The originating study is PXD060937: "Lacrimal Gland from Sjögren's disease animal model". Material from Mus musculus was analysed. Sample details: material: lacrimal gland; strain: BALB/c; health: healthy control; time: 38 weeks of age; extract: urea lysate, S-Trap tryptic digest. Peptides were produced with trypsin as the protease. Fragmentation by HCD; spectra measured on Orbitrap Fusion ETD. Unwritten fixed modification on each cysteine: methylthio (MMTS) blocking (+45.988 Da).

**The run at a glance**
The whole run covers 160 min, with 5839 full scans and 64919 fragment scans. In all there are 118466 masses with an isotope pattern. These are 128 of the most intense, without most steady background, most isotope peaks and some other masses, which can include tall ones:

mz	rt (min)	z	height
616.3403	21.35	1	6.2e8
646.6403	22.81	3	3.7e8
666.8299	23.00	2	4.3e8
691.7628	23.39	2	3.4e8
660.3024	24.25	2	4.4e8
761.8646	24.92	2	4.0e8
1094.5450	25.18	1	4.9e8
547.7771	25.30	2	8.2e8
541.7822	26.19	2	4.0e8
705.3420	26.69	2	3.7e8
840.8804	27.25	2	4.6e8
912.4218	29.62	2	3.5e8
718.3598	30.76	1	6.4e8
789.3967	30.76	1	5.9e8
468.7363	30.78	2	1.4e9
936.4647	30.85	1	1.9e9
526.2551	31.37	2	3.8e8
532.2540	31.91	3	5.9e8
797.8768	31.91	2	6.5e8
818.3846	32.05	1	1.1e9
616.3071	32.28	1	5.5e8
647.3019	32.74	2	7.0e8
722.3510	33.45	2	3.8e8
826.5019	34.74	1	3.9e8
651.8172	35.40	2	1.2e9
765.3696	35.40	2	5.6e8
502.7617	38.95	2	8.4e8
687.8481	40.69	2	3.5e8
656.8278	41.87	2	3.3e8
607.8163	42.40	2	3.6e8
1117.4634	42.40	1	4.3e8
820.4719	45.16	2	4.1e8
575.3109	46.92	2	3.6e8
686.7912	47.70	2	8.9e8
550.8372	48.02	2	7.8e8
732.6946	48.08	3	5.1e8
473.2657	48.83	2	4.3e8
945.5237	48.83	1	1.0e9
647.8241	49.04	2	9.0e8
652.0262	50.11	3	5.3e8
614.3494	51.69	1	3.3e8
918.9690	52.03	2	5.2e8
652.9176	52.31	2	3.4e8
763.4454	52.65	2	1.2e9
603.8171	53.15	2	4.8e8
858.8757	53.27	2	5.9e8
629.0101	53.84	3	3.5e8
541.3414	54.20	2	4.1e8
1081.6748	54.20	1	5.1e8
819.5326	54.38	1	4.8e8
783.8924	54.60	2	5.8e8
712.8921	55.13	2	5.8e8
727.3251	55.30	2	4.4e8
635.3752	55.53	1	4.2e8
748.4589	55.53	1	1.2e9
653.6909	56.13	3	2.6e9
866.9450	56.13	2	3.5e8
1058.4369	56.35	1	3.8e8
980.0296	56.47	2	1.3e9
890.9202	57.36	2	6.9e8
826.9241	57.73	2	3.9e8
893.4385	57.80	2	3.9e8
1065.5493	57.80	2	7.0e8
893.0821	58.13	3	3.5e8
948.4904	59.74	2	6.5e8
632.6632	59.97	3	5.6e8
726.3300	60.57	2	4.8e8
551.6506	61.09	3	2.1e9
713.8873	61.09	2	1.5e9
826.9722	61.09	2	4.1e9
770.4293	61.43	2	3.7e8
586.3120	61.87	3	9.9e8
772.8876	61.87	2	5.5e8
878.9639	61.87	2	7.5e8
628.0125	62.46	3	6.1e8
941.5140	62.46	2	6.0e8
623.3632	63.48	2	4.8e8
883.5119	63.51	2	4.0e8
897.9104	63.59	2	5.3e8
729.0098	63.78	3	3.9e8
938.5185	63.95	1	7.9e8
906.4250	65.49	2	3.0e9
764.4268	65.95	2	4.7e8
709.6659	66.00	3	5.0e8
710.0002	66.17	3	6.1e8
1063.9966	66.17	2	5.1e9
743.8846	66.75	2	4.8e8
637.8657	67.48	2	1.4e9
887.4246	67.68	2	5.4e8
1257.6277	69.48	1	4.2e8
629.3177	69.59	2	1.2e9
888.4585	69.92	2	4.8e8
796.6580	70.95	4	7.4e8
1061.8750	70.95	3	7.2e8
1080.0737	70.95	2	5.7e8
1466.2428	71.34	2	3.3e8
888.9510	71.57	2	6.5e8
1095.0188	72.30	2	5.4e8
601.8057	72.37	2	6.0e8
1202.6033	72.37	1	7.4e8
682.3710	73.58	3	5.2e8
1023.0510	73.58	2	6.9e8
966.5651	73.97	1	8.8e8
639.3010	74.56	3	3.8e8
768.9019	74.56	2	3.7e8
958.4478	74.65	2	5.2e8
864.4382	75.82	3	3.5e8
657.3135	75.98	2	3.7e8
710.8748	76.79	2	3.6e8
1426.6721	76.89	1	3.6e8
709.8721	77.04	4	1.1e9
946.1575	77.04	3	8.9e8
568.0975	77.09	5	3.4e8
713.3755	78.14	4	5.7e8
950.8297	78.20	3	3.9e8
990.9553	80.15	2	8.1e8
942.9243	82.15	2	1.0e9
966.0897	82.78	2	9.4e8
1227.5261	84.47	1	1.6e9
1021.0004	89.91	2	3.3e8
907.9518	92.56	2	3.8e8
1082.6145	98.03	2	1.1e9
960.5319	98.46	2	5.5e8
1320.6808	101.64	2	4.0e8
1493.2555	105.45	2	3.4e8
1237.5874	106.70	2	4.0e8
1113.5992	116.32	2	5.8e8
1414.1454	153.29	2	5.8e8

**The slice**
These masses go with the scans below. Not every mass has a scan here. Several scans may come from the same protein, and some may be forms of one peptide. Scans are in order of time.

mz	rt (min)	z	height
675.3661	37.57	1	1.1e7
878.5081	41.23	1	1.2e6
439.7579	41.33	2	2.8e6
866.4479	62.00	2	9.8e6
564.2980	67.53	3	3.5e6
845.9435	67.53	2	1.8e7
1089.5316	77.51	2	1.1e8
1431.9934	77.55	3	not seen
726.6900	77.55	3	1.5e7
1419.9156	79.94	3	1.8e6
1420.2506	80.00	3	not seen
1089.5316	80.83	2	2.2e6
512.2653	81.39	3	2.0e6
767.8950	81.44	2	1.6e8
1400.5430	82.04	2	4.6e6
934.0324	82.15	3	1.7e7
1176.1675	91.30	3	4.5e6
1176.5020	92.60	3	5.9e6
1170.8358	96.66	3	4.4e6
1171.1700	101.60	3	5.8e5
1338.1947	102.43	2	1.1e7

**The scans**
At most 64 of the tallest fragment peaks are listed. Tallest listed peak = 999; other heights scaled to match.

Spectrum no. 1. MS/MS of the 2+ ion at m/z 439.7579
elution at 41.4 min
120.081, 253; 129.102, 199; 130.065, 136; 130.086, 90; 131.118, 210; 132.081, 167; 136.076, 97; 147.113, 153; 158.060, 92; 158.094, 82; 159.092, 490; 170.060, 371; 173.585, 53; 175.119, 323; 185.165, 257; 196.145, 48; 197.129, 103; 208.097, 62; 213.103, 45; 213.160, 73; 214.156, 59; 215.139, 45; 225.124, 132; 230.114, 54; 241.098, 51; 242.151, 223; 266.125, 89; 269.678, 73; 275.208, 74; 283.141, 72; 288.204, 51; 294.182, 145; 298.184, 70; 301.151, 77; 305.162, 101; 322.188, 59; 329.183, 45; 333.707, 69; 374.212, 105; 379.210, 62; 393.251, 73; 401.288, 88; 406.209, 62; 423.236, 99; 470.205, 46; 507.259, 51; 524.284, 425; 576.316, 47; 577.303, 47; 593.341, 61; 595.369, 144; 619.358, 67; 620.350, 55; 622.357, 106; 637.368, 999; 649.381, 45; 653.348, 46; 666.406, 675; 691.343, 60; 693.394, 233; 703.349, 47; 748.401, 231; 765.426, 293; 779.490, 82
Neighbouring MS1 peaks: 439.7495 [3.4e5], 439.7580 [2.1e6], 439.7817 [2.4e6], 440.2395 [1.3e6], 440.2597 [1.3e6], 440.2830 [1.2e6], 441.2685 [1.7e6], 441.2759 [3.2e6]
Assignments:
* 120.081 = Imm-F
* 158.094 = y1-NH3
* 175.119 = y1
* 197.129 = int(IT-H2O)
* 214.156 = a2
* 215.139 = int(IT)
* 225.124 = b2-NH3
* 242.151 = b2
* 305.162 = y2-NH3
* 322.188 = y2
* 374.212 = y6-H2O²⁺
* 406.209 = y3-NH3
* 423.236 = y3
* 507.259 = y4-NH3
* 524.284 = y4
* 619.358 = y5-H2O
* 637.368 = y5
* 748.401 = y6-NH3
* 765.426 = y6
Proposed peptides:
- IQITTFR: 99%

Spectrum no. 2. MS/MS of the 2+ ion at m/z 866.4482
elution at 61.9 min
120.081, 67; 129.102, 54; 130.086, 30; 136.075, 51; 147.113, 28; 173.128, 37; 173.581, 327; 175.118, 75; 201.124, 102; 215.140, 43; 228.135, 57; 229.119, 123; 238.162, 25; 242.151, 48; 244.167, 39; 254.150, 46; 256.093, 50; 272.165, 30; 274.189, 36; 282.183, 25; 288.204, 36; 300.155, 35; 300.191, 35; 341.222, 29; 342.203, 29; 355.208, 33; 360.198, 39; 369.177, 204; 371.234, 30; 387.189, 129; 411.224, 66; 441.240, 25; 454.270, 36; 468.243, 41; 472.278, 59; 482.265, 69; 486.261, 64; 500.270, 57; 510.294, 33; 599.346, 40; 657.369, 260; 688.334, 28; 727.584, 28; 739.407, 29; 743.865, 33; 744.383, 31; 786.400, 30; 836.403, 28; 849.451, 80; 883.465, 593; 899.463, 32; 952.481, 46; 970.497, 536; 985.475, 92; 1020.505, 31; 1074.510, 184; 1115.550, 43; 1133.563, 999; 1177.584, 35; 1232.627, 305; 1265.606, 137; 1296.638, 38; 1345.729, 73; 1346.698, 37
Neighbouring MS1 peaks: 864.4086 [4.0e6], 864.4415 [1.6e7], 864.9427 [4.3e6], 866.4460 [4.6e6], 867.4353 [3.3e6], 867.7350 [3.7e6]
Assignments:
* 136.075 = Imm-Y
* 175.118 = y1
* 201.124 = a2
* 229.119 = b2
* 272.165 = a3
* 282.183 = int(SLV-H2O)
* 300.155 = b3
* 300.191 = int(SLV)
* 360.198 = y3
* 369.177 = b4-H2O
* 387.189 = b4
* 472.278 = a5
* 482.265 = b5-H2O
* 500.270 = b5
* 599.346 = b6
* 657.369 = y6
* 883.465 = y8
* 952.481 = y9-H2O
* 970.497 = y9
* 1115.550 = y10-H2O
* 1133.563 = y10
* 1232.627 = y11
* 1345.729 = y12
Proposed peptides:
- LDASLVYSPEPSLANR: 99%

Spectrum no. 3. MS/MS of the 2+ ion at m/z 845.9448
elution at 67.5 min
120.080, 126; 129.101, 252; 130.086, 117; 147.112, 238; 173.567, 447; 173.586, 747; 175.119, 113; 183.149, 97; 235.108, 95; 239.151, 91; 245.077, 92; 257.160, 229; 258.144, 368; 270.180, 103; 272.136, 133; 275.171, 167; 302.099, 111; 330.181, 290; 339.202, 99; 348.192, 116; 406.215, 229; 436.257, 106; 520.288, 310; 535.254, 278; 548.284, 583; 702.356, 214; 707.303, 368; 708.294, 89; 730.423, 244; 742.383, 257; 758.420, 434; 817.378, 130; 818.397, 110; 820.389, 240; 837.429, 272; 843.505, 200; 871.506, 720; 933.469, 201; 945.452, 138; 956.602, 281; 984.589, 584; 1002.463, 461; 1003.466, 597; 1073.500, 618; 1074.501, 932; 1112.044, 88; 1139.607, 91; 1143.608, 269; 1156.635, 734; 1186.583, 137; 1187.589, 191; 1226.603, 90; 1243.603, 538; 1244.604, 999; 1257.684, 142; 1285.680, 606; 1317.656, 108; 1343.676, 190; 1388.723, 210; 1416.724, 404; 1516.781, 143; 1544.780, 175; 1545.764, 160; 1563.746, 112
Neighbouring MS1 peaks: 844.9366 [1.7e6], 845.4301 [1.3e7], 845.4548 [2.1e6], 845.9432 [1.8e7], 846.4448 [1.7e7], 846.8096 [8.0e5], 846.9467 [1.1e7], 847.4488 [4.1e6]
Assignments:
* 129.101 = y1-H2O
* 130.086 = y1-NH3
* 147.112 = y1
* 245.077 = int(DE)
* 257.160 = y2-H2O
* 258.144 = y2-NH3
* 272.136 = b2
* 275.171 = y2
* 302.099 = int(GDE)
* 406.215 = y3
* 436.257 = b7²⁺
* 520.288 = a4
* 535.254 = y4
* 548.284 = b4
* 707.303 = y6
* 730.423 = a6
* 758.420 = b6
* 820.389 = y7
* 837.429 = precursor-NH3²⁺
* 843.505 = a7
* 871.506 = b7
* 933.469 = y8
* 984.589 = b8
* 1139.607 = b10-NH3
* 1143.608 = y10
* 1156.635 = b10
* 1257.684 = a11
* 1285.680 = b11
* 1388.723 = a12
* 1416.724 = b12
* 1516.781 = y13-H2O
* 1544.780 = b13
Proposed peptides:
- RDYLPILLGDEMQK: 99%

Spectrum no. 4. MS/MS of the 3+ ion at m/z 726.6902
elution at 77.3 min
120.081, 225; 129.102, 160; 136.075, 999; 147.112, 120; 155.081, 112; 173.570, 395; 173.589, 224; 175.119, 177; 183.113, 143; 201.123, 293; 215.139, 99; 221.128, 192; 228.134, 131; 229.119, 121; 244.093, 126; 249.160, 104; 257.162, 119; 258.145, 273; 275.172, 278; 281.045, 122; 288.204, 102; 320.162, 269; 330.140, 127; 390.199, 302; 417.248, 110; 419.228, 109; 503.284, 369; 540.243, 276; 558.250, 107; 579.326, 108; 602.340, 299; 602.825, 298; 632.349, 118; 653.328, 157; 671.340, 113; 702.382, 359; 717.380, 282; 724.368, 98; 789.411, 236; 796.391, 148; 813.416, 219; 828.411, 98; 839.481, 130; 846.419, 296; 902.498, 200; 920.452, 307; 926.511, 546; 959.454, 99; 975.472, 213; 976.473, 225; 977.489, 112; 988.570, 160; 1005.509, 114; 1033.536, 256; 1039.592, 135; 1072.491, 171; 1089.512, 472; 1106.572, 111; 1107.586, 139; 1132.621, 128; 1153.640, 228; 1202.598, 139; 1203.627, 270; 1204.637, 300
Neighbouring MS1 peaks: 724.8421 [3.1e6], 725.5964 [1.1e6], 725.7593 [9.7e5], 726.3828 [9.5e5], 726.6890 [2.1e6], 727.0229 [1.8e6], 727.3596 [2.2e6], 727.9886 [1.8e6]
Assignments:
* 129.102 = y1-H2O
* 136.075 = Imm-Y
* 147.112 = y1
* 201.123 = a2
* 228.134 = int(LN)
* 229.119 = b2
* 244.093 = int(NE)
* 257.162 = y2-H2O
* 258.145 = y2-NH3
* 275.172 = y2
* 330.140 = int(SNQ)
* 390.199 = y3
* 419.228 = int(IAAY)
* 503.284 = y4
* 540.243 = b5-H2O
* 558.250 = b5
* 602.340 = y5
* 653.328 = b6-H2O
* 671.340 = b6
* 717.380 = y6
* 724.368 = b7-H2O
* 796.391 = b8-NH3
* 813.416 = b8
* 828.411 = y7-H2O
* 846.419 = y7
* 959.454 = b9-NH3
* 975.472 = y8
* 976.473 = b9
* 1072.491 = y9-NH3
* 1089.512 = y9
* 1202.598 = y10
Proposed peptides:
- EVSNQIAAYLNEEDVLDQK: 99%

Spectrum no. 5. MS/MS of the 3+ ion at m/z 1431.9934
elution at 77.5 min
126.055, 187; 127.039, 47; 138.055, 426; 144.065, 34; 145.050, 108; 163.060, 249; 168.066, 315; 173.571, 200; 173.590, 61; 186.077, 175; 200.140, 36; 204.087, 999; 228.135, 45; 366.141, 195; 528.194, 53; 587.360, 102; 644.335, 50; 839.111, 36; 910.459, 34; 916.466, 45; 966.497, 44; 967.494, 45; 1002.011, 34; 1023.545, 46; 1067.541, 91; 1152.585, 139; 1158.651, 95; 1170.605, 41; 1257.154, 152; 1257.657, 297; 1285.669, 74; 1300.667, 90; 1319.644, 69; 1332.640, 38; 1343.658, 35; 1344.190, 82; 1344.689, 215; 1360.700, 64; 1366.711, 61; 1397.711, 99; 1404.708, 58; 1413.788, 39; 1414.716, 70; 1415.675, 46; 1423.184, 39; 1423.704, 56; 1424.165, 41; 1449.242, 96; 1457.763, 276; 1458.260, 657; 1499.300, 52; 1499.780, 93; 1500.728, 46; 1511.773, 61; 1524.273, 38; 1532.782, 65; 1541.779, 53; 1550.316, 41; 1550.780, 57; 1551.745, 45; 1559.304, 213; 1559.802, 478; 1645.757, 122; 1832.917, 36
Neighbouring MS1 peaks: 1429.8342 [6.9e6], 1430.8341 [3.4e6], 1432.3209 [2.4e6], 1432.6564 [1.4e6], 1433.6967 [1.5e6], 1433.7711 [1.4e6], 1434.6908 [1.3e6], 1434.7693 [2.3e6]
Assignments:
* 138.055 = HexNAc fragment
* 144.065 = HexNAc fragment
* 168.066 = HexNAc-2H2O
* 186.077 = HexNAc-H2O
* 200.140 = a2
* 204.087 = HexNAc
* 228.135 = b2
* 366.141 = HexHexNAc
* 528.194 = Hex2HexNAc
* 587.360 = y5
* 916.466 = y16²⁺
* 967.494 = b10-NH3
* 1158.651 = y10
* 1257.154 = y23²⁺
* 1257.657 = y23²⁺ isotope
* 1300.667 = y24²⁺
* 1344.190 = y25²⁺
* 1344.689 = y25²⁺ isotope
* 1360.700 = y12
* 1457.763 = Y0²⁺
* 1458.260 = Y0²⁺ isotope
* 1559.304 = Y1²⁺
* 1559.802 = Y1²⁺ isotope
Proposed peptides:
- N[+1378.4757]LSSPLGLMAVNEEVSDNGRPFPPFVK as its M+1 isotope: 90%

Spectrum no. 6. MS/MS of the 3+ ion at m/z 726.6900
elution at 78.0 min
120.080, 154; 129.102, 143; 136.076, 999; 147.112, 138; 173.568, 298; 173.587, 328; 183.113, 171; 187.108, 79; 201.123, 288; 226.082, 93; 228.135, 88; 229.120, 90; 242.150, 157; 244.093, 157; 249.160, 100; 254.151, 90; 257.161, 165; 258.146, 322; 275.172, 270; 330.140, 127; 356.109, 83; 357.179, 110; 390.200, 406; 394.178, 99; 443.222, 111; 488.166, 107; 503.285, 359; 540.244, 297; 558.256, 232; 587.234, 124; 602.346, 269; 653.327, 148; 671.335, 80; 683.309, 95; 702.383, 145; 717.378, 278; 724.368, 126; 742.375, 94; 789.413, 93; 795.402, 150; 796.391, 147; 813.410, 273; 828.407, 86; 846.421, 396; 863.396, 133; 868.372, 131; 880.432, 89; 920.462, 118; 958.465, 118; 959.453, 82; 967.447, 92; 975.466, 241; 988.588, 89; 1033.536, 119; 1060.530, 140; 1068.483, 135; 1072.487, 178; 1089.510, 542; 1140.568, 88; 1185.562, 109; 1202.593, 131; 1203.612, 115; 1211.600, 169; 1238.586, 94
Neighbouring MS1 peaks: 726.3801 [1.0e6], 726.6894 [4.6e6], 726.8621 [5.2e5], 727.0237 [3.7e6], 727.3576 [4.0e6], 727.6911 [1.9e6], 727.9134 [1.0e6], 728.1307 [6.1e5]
Same precursor as scan 4. Shared peaks include scan 4's y3, y4, y5, y6, y7, y8, y9 and y10.
Assignments:
* 129.102 = y1-H2O
* 136.076 = Imm-Y
* 147.112 = y1
* 187.108 = int(VS)
* 201.123 = a2
* 226.082 = int(NE-H2O)
* 228.135 = int(LN)
* 229.120 = b2
* 242.150 = int(QI)
* 244.093 = int(NE)
* 257.161 = y2-H2O
* 258.146 = y2-NH3
* 275.172 = y2
* 330.140 = int(SNQ)
* 357.179 = int(LNE)
* 390.200 = y3
* 488.166 = int(NEED)
* 503.285 = y4
* 540.244 = b5-H2O
* 558.256 = b5
* 602.346 = y5
* 653.327 = b6-H2O
* 671.335 = b6
* 717.378 = y6
* 724.368 = b7-H2O
* 742.375 = b7
* 795.402 = b8-H2O
* 796.391 = b8-NH3
* 813.410 = b8
* 828.407 = y7-H2O
* 846.421 = y7
* 958.465 = b9-H2O
* 959.453 = b9-NH3
* 975.466 = y8
* 1072.487 = y9-NH3
* 1089.510 = y9
* 1185.562 = y10-NH3
* 1202.593 = y10
* 1203.612 = b11
Proposed peptides:
- EVSNQIAAYLNEEDVLDQK: 99%

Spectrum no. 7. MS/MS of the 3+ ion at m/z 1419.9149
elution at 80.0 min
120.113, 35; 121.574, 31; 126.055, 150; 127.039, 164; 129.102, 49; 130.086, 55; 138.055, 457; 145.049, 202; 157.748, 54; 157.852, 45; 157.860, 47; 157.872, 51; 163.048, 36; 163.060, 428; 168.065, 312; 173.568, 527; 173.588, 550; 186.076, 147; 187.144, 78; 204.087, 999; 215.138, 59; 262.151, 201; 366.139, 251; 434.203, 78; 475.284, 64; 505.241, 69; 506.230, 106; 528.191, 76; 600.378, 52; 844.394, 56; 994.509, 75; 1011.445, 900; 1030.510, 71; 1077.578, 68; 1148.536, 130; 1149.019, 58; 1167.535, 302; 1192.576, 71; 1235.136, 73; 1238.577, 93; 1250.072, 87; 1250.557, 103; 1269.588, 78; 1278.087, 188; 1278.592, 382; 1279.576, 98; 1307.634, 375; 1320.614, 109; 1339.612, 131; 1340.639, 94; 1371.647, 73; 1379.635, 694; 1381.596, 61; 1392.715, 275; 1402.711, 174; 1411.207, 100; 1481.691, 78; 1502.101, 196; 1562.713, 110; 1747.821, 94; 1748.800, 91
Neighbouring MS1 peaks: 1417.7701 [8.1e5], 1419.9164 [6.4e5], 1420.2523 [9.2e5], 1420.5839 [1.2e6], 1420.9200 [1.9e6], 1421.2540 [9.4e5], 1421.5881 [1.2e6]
Assignments:
* 138.055 = HexNAc fragment
* 168.065 = HexNAc-2H2O
* 186.076 = HexNAc-H2O
* 204.087 = HexNAc
* 262.151 = y2
* 366.139 = HexHexNAc
* 434.203 = y4
* 505.241 = y5
* 506.230 = y9²⁺
* 528.191 = Hex2HexNAc
* 1011.445 = y9
* 1148.536 = y22²⁺
* 1167.535 = y11
* 1238.577 = y12
* 1278.087 = Y0²⁺
* 1278.592 = Y0²⁺ isotope
* 1339.612 = y13
* 1379.635 = Y1²⁺
Proposed peptides:
- MKPSPCEVIN[+1702.5813]ATAGVPCFLAGDSR: 90%

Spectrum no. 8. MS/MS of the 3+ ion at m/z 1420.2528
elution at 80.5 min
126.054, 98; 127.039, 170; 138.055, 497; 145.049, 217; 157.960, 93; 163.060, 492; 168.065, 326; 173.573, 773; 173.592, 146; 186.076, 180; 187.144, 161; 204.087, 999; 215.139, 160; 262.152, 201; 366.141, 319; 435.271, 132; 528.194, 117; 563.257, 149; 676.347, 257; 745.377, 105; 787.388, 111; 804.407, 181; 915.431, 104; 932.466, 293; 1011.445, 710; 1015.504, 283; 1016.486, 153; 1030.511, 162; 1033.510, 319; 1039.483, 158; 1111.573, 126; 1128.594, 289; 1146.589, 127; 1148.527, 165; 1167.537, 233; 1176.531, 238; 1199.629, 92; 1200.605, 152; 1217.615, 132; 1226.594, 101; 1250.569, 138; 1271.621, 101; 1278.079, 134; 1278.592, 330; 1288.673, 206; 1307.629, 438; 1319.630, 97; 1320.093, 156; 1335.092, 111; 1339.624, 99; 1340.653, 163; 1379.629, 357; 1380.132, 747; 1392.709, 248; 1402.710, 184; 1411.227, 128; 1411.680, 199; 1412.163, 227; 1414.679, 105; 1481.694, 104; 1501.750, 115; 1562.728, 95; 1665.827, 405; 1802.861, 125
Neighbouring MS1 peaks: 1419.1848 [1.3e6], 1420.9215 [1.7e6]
Assignments: nothing assigned
Proposed peptides: unknown

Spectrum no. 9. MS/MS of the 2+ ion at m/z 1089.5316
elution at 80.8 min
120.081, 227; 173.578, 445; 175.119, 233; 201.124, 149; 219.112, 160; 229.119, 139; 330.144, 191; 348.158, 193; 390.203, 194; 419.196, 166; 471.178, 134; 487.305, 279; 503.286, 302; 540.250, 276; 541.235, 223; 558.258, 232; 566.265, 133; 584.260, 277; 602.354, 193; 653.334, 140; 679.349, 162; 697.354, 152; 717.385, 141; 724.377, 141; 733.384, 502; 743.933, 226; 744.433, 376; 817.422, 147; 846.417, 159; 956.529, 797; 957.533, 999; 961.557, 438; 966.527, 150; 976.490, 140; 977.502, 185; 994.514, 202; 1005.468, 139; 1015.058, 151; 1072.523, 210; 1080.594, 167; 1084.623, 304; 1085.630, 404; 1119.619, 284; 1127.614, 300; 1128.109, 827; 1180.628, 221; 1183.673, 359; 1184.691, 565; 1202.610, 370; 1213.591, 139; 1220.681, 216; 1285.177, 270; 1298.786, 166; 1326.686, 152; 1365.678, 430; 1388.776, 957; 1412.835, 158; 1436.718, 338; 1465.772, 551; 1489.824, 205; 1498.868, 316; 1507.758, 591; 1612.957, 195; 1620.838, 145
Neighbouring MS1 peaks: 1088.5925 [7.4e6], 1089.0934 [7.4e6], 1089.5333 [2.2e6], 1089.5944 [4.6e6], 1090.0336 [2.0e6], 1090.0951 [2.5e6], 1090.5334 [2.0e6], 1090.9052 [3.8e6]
The same neutral mass as scan 4, in a different charge state, but 4 min later. Recurring here: scan 4's b5, b9, y3, y4, y5, y6, y7 and y10.
Assignments:
* 201.124 = a2
* 229.119 = b2
* 330.144 = int(SNQ)
* 390.203 = y3
* 503.286 = y4
* 540.250 = b5-H2O
* 541.235 = b5-NH3
* 558.258 = b5
* 602.354 = y5
* 653.334 = b6-H2O
* 717.385 = y6
* 724.377 = b7-H2O
* 846.417 = y7
* 976.490 = b9
* 1072.523 = b10-NH3
* 1202.610 = y10
* 1365.678 = y11
* 1436.718 = y12
* 1507.758 = y13
* 1620.838 = y14
Proposed peptides:
- EVSNQIAAYLNEEDVLDQK: 99%
Further peaks fit a co-eluting peptide: AFEAFLSNIVKPVASDIQAR, 2+, precursor 1088.59. Ions: y1 175.119, b3 348.158, b4 419.196, y4 487.305, b5 566.265, b6 679.349, y9 956.529, y10 1084.623, b11 1220.681

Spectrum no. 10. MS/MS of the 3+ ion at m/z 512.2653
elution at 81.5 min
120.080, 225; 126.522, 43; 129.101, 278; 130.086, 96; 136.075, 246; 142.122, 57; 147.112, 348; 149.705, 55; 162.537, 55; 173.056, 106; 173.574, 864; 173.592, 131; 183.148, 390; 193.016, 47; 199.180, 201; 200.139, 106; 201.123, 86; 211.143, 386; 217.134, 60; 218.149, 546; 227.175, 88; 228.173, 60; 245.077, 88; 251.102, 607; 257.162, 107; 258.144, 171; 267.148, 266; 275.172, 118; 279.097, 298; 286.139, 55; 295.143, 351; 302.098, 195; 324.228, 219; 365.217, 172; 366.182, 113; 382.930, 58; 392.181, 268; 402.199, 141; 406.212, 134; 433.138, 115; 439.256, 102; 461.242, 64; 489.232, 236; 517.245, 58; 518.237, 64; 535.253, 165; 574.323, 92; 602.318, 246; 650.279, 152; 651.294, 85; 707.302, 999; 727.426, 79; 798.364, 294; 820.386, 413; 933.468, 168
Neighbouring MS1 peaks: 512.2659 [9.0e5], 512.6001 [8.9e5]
Relative to scan 3, this peptide measures about 156.10 Da lighter. Shared peaks include scan 3's y1, y2, y3, y4, y6, y7 and y8. Moved by the same mass: that scan's b4 to 392.181 (b3 here), b6 to 602.318 (b5 here).
Assignments:
* 129.101 = y1-H2O
* 130.086 = y1-NH3
* 136.075 = Imm-Y
* 147.112 = y1
* 173.056 = int(GD)
* 183.148 = int(LP-CO)
* 199.180 = int(IL-CO)
* 211.143 = int(LP)
* 227.175 = int(IL)
* 245.077 = int(DE)
* 251.102 = a2
* 257.162 = y2-H2O
* 258.144 = y2-NH3
* 275.172 = y2
* 279.097 = b2
* 286.139 = int(LGD)
* 302.098 = int(GDE)
* 324.228 = int(LPI)
* 392.181 = b3
* 406.212 = y3
* 433.138 = int(GDEM)
* 461.242 = a4
* 489.232 = b4
* 517.245 = y4-H2O
* 535.253 = y4
* 574.323 = a5
* 602.318 = b5
* 650.279 = y5
* 707.302 = y6
* 820.386 = y7
* 933.468 = y8
Proposed peptides:
- DYLPILLGDEMQK: 99%

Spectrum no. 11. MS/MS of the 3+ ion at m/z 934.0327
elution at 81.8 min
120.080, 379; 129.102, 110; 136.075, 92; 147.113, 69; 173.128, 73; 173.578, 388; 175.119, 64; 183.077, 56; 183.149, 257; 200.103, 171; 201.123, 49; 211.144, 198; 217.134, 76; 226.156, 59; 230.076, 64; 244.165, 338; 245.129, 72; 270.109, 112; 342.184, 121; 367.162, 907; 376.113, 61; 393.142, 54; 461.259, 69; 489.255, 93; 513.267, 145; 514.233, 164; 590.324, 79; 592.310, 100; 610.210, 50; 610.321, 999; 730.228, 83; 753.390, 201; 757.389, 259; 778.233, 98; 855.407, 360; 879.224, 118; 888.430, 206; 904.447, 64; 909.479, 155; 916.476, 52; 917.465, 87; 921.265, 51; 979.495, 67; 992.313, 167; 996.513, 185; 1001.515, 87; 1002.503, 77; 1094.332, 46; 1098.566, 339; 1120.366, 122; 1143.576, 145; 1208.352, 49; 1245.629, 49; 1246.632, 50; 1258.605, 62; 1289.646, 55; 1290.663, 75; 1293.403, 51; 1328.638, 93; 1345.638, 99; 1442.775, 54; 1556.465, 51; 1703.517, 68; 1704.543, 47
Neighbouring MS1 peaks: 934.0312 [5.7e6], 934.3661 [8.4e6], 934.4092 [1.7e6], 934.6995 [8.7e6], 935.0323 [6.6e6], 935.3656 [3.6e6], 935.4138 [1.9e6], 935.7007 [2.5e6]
Assignments:
* 120.080 = Imm-F
* 129.102 = y1-H2O
* 147.113 = y1
* 183.077 = b2-NH3
* 183.149 = int(PI-CO)
* 200.103 = b2
* 211.144 = int(PI)
* 217.134 = int(FP-CO)
* 226.156 = y2-H2O
* 230.076 = int(DN)
* 244.165 = y2
* 245.129 = int(FP)
* 270.109 = int(PGD)
* 342.184 = int(PIM)
* 367.162 = int(PPGD)
* 489.255 = int(FPIM)
* 513.267 = y5
* 592.310 = y6-H2O
* 610.321 = y6
* 730.228 = b6
* 757.389 = y7
* 778.233 = b13²⁺
* 879.224 = b7
* 888.430 = y8
* 992.313 = b8
* 1001.515 = y9
* 1098.566 = y10
* 1120.366 = b9
* 1245.629 = y11
* 1246.632 = y11 isotope
Proposed peptides:
- AQCDEHCIQGDNCFPIMFPPGDPK: 99%

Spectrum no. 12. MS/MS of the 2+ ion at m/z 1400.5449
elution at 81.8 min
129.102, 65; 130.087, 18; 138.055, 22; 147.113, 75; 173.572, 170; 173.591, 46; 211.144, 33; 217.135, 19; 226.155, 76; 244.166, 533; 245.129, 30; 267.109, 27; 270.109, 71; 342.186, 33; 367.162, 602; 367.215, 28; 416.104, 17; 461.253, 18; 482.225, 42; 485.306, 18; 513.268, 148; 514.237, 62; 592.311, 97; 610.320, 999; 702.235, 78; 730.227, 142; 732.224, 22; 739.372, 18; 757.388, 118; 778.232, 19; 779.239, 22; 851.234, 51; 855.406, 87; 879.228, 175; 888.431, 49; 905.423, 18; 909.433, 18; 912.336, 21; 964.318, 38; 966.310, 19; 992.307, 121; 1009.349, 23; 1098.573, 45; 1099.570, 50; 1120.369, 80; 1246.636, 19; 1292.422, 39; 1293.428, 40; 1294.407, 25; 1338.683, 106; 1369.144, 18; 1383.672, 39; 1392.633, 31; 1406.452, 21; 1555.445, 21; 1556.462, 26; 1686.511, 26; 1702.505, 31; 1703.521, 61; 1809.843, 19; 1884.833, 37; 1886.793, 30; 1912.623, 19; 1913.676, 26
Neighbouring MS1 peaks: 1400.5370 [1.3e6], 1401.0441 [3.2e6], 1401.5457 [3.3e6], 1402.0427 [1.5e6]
Same neutral mass as scan 11, in a different charge state and at about the same time. The peaks in common include that scan's b13²⁺, y1, y2, y5, y6, y7, y8 and y10.
Assignments:
* 129.102 = y1-H2O
* 130.087 = y1-NH3
* 147.113 = y1
* 211.144 = int(PI)
* 217.135 = int(FP-CO)
* 226.155 = y2-H2O
* 244.166 = y2
* 245.129 = int(FP)
* 267.109 = int(EH)
* 270.109 = int(PGD)
* 342.186 = int(PIM)
* 367.162 = int(PPGD)
* 416.104 = int(EHC)
* 513.268 = y5
* 592.311 = y6-H2O
* 610.320 = y6
* 702.235 = a6
* 730.227 = b6
* 739.372 = y7-H2O
* 757.388 = y7
* 778.232 = b13²⁺
* 851.234 = a7
* 879.228 = b7
* 888.431 = y8
* 964.318 = a8
* 992.307 = b8
* 1098.573 = y10
* 1099.570 = y10 isotope
* 1120.369 = b9
* 1292.422 = b11
* 1293.428 = b11 isotope
* 1406.452 = b12
* 1555.445 = b13
* 1556.462 = b13 isotope
* 1702.505 = b14
* 1703.521 = b14 isotope
Proposed peptides:
- AQCDEHCIQGDNCFPIMFPPGDPK: 99%

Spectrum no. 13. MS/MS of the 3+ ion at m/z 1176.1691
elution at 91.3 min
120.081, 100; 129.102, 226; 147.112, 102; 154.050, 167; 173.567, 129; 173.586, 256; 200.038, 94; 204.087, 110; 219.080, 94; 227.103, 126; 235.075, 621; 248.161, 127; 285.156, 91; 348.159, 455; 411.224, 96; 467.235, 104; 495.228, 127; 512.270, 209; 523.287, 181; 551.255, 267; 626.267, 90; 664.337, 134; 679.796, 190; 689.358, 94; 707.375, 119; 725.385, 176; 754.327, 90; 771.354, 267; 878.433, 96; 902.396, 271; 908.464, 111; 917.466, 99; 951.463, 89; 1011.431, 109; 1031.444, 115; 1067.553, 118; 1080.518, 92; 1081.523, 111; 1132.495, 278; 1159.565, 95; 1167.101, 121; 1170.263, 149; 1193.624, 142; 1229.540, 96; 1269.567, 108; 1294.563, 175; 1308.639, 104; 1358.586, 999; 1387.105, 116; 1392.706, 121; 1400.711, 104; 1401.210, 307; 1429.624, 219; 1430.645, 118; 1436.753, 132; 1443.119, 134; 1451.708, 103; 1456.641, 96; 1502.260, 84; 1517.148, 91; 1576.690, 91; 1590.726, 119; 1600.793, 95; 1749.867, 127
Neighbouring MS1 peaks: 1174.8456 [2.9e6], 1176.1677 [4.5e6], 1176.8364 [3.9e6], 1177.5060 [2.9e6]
Assignments:
* 120.081 = Imm-F
* 129.102 = y1-H2O
* 147.112 = y1
* 227.103 = int(PE)
* 235.075 = b2
* 248.161 = y2
* 348.159 = b3
* 411.224 = y3
* 467.235 = a4
* 495.228 = b4
* 512.270 = y4
* 626.267 = b5
* 679.796 = y12²⁺
* 754.327 = b6
* 771.354 = y7
* 902.396 = y8
* 1031.444 = y9
* 1132.495 = y10
* 1358.586 = y12
* 1387.105 = y24²⁺
* 1429.624 = y13
* 1576.690 = y14
Proposed peptides:
- SM[+15.9949]LFMQWGQIVDHDMDFAPETEMGSDTYTK: 99%

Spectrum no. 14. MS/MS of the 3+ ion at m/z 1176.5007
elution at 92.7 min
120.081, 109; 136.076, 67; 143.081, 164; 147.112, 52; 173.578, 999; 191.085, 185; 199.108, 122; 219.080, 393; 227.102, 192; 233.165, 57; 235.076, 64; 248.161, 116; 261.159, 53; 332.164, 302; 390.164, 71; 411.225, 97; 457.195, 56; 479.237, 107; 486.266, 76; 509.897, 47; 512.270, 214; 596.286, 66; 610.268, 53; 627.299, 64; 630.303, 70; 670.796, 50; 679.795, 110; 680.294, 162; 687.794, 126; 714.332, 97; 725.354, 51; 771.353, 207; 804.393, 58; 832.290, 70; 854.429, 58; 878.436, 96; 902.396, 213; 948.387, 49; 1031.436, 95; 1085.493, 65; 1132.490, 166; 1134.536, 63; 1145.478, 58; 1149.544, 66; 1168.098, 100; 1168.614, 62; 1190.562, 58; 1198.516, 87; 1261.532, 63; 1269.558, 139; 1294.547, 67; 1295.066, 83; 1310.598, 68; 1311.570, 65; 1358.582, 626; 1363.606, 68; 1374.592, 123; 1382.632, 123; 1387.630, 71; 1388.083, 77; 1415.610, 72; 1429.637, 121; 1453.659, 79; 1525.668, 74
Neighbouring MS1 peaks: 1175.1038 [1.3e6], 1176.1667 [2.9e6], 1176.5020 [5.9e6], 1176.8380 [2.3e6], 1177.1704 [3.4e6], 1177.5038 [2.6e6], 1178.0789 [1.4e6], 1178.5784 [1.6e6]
Assignments:
* 120.081 = Imm-F
* 136.076 = Imm-Y
* 147.112 = y1
* 191.085 = a2
* 199.108 = int(PE-CO)
* 219.080 = b2
* 227.102 = int(PE)
* 233.165 = int(LF-CO)
* 248.161 = y2
* 261.159 = int(LF)
* 332.164 = b3
* 411.225 = y3
* 457.195 = int(PETE)
* 479.237 = b4
* 512.270 = y4
* 610.268 = y5-NH3
* 627.299 = y5
* 670.796 = y12-H2O²⁺
* 679.795 = y12²⁺
* 680.294 = y12²⁺ isotope
* 714.332 = y6
* 771.353 = y7
* 902.396 = y8
* 1031.436 = y9
* 1132.490 = y10
* 1261.532 = y11
* 1358.582 = y12
* 1429.637 = y13
Proposed peptides:
- SMLFM[+15.9949]QWGQIVDHDMDFAPETEMGSDTYTK as its M+1 isotope: 35%
- SMLFMQW[+15.9949]GQ[+0.9840]IVDHDMDFAPETEMGSDTYTK: 20%
- SMLFM[+15.9949]QWGQ[+0.9840]IVDHDMDFAPETEMGSDTYTK: 20%

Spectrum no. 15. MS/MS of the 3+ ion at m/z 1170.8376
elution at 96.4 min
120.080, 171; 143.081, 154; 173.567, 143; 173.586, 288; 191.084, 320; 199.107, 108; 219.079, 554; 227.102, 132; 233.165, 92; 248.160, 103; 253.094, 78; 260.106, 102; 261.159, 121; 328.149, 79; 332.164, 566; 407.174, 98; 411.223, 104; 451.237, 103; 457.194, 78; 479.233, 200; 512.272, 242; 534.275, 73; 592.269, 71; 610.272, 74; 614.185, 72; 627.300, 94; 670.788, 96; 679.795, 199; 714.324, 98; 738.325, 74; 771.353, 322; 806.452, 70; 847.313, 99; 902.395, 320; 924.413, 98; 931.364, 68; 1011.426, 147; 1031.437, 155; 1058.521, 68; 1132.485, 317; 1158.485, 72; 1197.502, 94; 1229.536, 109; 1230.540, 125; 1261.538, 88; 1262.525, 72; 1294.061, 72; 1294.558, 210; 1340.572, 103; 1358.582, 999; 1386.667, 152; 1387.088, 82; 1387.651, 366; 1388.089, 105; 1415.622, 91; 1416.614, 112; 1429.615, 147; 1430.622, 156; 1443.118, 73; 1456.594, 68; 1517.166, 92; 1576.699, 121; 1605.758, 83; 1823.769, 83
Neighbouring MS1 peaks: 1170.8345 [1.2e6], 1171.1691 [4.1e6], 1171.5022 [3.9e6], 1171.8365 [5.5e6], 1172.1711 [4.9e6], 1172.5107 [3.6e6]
Against scan 13, the neutral mass is about 15.99 Da lighter. Recurring here: scan 13's y8, y9, y10, y12, y12²⁺, y13, y14 and y24²⁺. Shifted by that mass: scan 13's b2 to 219.079, b3 to 332.164, b4 to 479.233, b5 to 610.272, b6 to 738.325.
Assignments:
* 120.080 = Imm-F
* 191.084 = a2
* 199.107 = int(PE-CO)
* 219.079 = b2
* 227.102 = int(PE)
* 233.165 = int(LF-CO)
* 248.160 = y2
* 253.094 = int(DH)
* 260.106 = int(MQ)
* 261.159 = int(LF)
* 328.149 = int(PET)
* 332.164 = b3
* 407.174 = int(FMQ)
* 411.223 = y3
* 451.237 = a4
* 457.194 = int(PETE)
* 479.233 = b4
* 512.272 = y4
* 592.269 = b5-H2O
* 610.272 = b5
* 627.300 = y5
* 670.788 = y12-H2O²⁺
* 679.795 = y12²⁺
* 714.324 = y6
* 738.325 = b6
* 771.353 = y7
* 902.395 = y8
* 924.413 = b7
* 1031.437 = y9
* 1132.485 = y10
* 1261.538 = y11
* 1294.061 = y23²⁺
* 1294.558 = y23²⁺ isotope
* 1340.572 = y12-H2O
* 1358.582 = y12
* 1387.088 = y24²⁺
* 1429.615 = y13
* 1430.622 = y13 isotope
* 1576.699 = y14
Proposed peptides:
- SMLFMQWGQIVDHDMDFAPETEMGSDTYTK: 99%

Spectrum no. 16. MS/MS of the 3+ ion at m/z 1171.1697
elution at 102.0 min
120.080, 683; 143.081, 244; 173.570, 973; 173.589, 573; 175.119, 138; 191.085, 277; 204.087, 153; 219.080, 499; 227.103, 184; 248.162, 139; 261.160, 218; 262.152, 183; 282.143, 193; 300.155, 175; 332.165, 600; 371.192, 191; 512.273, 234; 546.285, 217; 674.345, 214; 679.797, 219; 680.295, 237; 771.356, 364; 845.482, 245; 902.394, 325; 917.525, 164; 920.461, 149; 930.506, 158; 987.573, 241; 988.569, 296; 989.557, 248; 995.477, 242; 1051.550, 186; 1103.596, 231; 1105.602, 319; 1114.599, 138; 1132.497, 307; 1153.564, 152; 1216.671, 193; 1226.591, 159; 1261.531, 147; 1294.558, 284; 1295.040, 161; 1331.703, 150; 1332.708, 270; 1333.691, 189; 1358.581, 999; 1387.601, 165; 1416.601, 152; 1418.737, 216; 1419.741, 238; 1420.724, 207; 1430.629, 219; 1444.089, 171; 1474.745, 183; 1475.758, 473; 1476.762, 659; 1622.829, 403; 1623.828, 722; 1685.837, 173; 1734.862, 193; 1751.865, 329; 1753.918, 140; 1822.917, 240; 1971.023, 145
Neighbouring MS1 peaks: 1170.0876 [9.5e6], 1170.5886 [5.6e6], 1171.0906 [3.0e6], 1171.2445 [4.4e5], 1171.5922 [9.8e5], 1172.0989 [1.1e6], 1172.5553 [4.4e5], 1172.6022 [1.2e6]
Assignments:
* 120.080 = Imm-F
* 191.085 = a2
* 219.080 = b2
* 248.162 = y2
* 332.165 = b3
* 512.273 = y4
* 679.797 = y12²⁺
* 680.295 = y12²⁺ isotope
* 771.356 = y7
* 902.394 = y8
* 1132.497 = y10
* 1261.531 = y11
* 1358.581 = y12
Proposed peptides:
- SMLFMQWGQIVDHDMDFAPETEMGSDTYTK as its M+1 isotope: 60%
- SMLFMQWGQ[+0.9840]IVDHDMDFAPETEMGSDTYTK: 25%
Either deamidation, or the instrument picked a heavier isotope.

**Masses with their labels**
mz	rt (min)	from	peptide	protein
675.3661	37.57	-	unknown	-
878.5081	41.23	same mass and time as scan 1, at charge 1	IQITTFR	Lpo
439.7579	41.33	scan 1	IQITTFR	Lpo
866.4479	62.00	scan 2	LDASLVYSPEPSLANR	Lpo
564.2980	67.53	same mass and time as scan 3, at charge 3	RDYLPILLGDEMQK	Lpo
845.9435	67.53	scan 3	RDYLPILLGDEMQK	Lpo
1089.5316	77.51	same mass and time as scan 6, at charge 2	EVSNQIAAYLNEEDVLDQK	Lpo
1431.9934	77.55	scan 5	N[+1378.4757]LSSPLGLMAVNEEVSDNGRPFPPFVK as its M+1 isotope	Lpo
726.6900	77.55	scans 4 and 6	EVSNQIAAYLNEEDVLDQK	Lpo
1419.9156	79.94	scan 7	MKPSPCEVIN[+1702.5813]ATAGVPCFLAGDSR	Lpo
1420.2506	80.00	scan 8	unknown	-
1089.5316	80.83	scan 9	EVSNQIAAYLNEEDVLDQK	Lpo
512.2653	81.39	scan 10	DYLPILLGDEMQK	Lpo
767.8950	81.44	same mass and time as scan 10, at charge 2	DYLPILLGDEMQK	Lpo
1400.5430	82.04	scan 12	AQCDEHCIQGDNCFPIMFPPGDPK	Lpo
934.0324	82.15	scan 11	AQCDEHCIQGDNCFPIMFPPGDPK	Lpo
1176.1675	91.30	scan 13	SM[+15.9949]LFMQWGQIVDHDMDFAPETEMGSDTYTK	Lpo
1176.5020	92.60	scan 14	SMLFM[+15.9949]QWGQIVDHDMDFAPETEMGSDTYTK as its M+1 isotope (only a guess)	Lpo, if the peptide is right
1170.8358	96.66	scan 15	SMLFMQWGQIVDHDMDFAPETEMGSDTYTK	Lpo
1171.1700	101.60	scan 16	SMLFMQWGQIVDHDMDFAPETEMGSDTYTK as its M+1 isotope (uncertain)	Lpo
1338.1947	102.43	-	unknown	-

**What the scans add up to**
- Scans 1, 2, 3, 4, 5, 6, 7, 9, 10, 11, 12, 13, 15 and 16: 9 peptides of Lactoperoxidase (Lpo, Q5SW46). These scans cover residues 192-210, 212-265, 302-317, 320-370 and 419-438 of its 710 residues. Scan 14 may belong here too.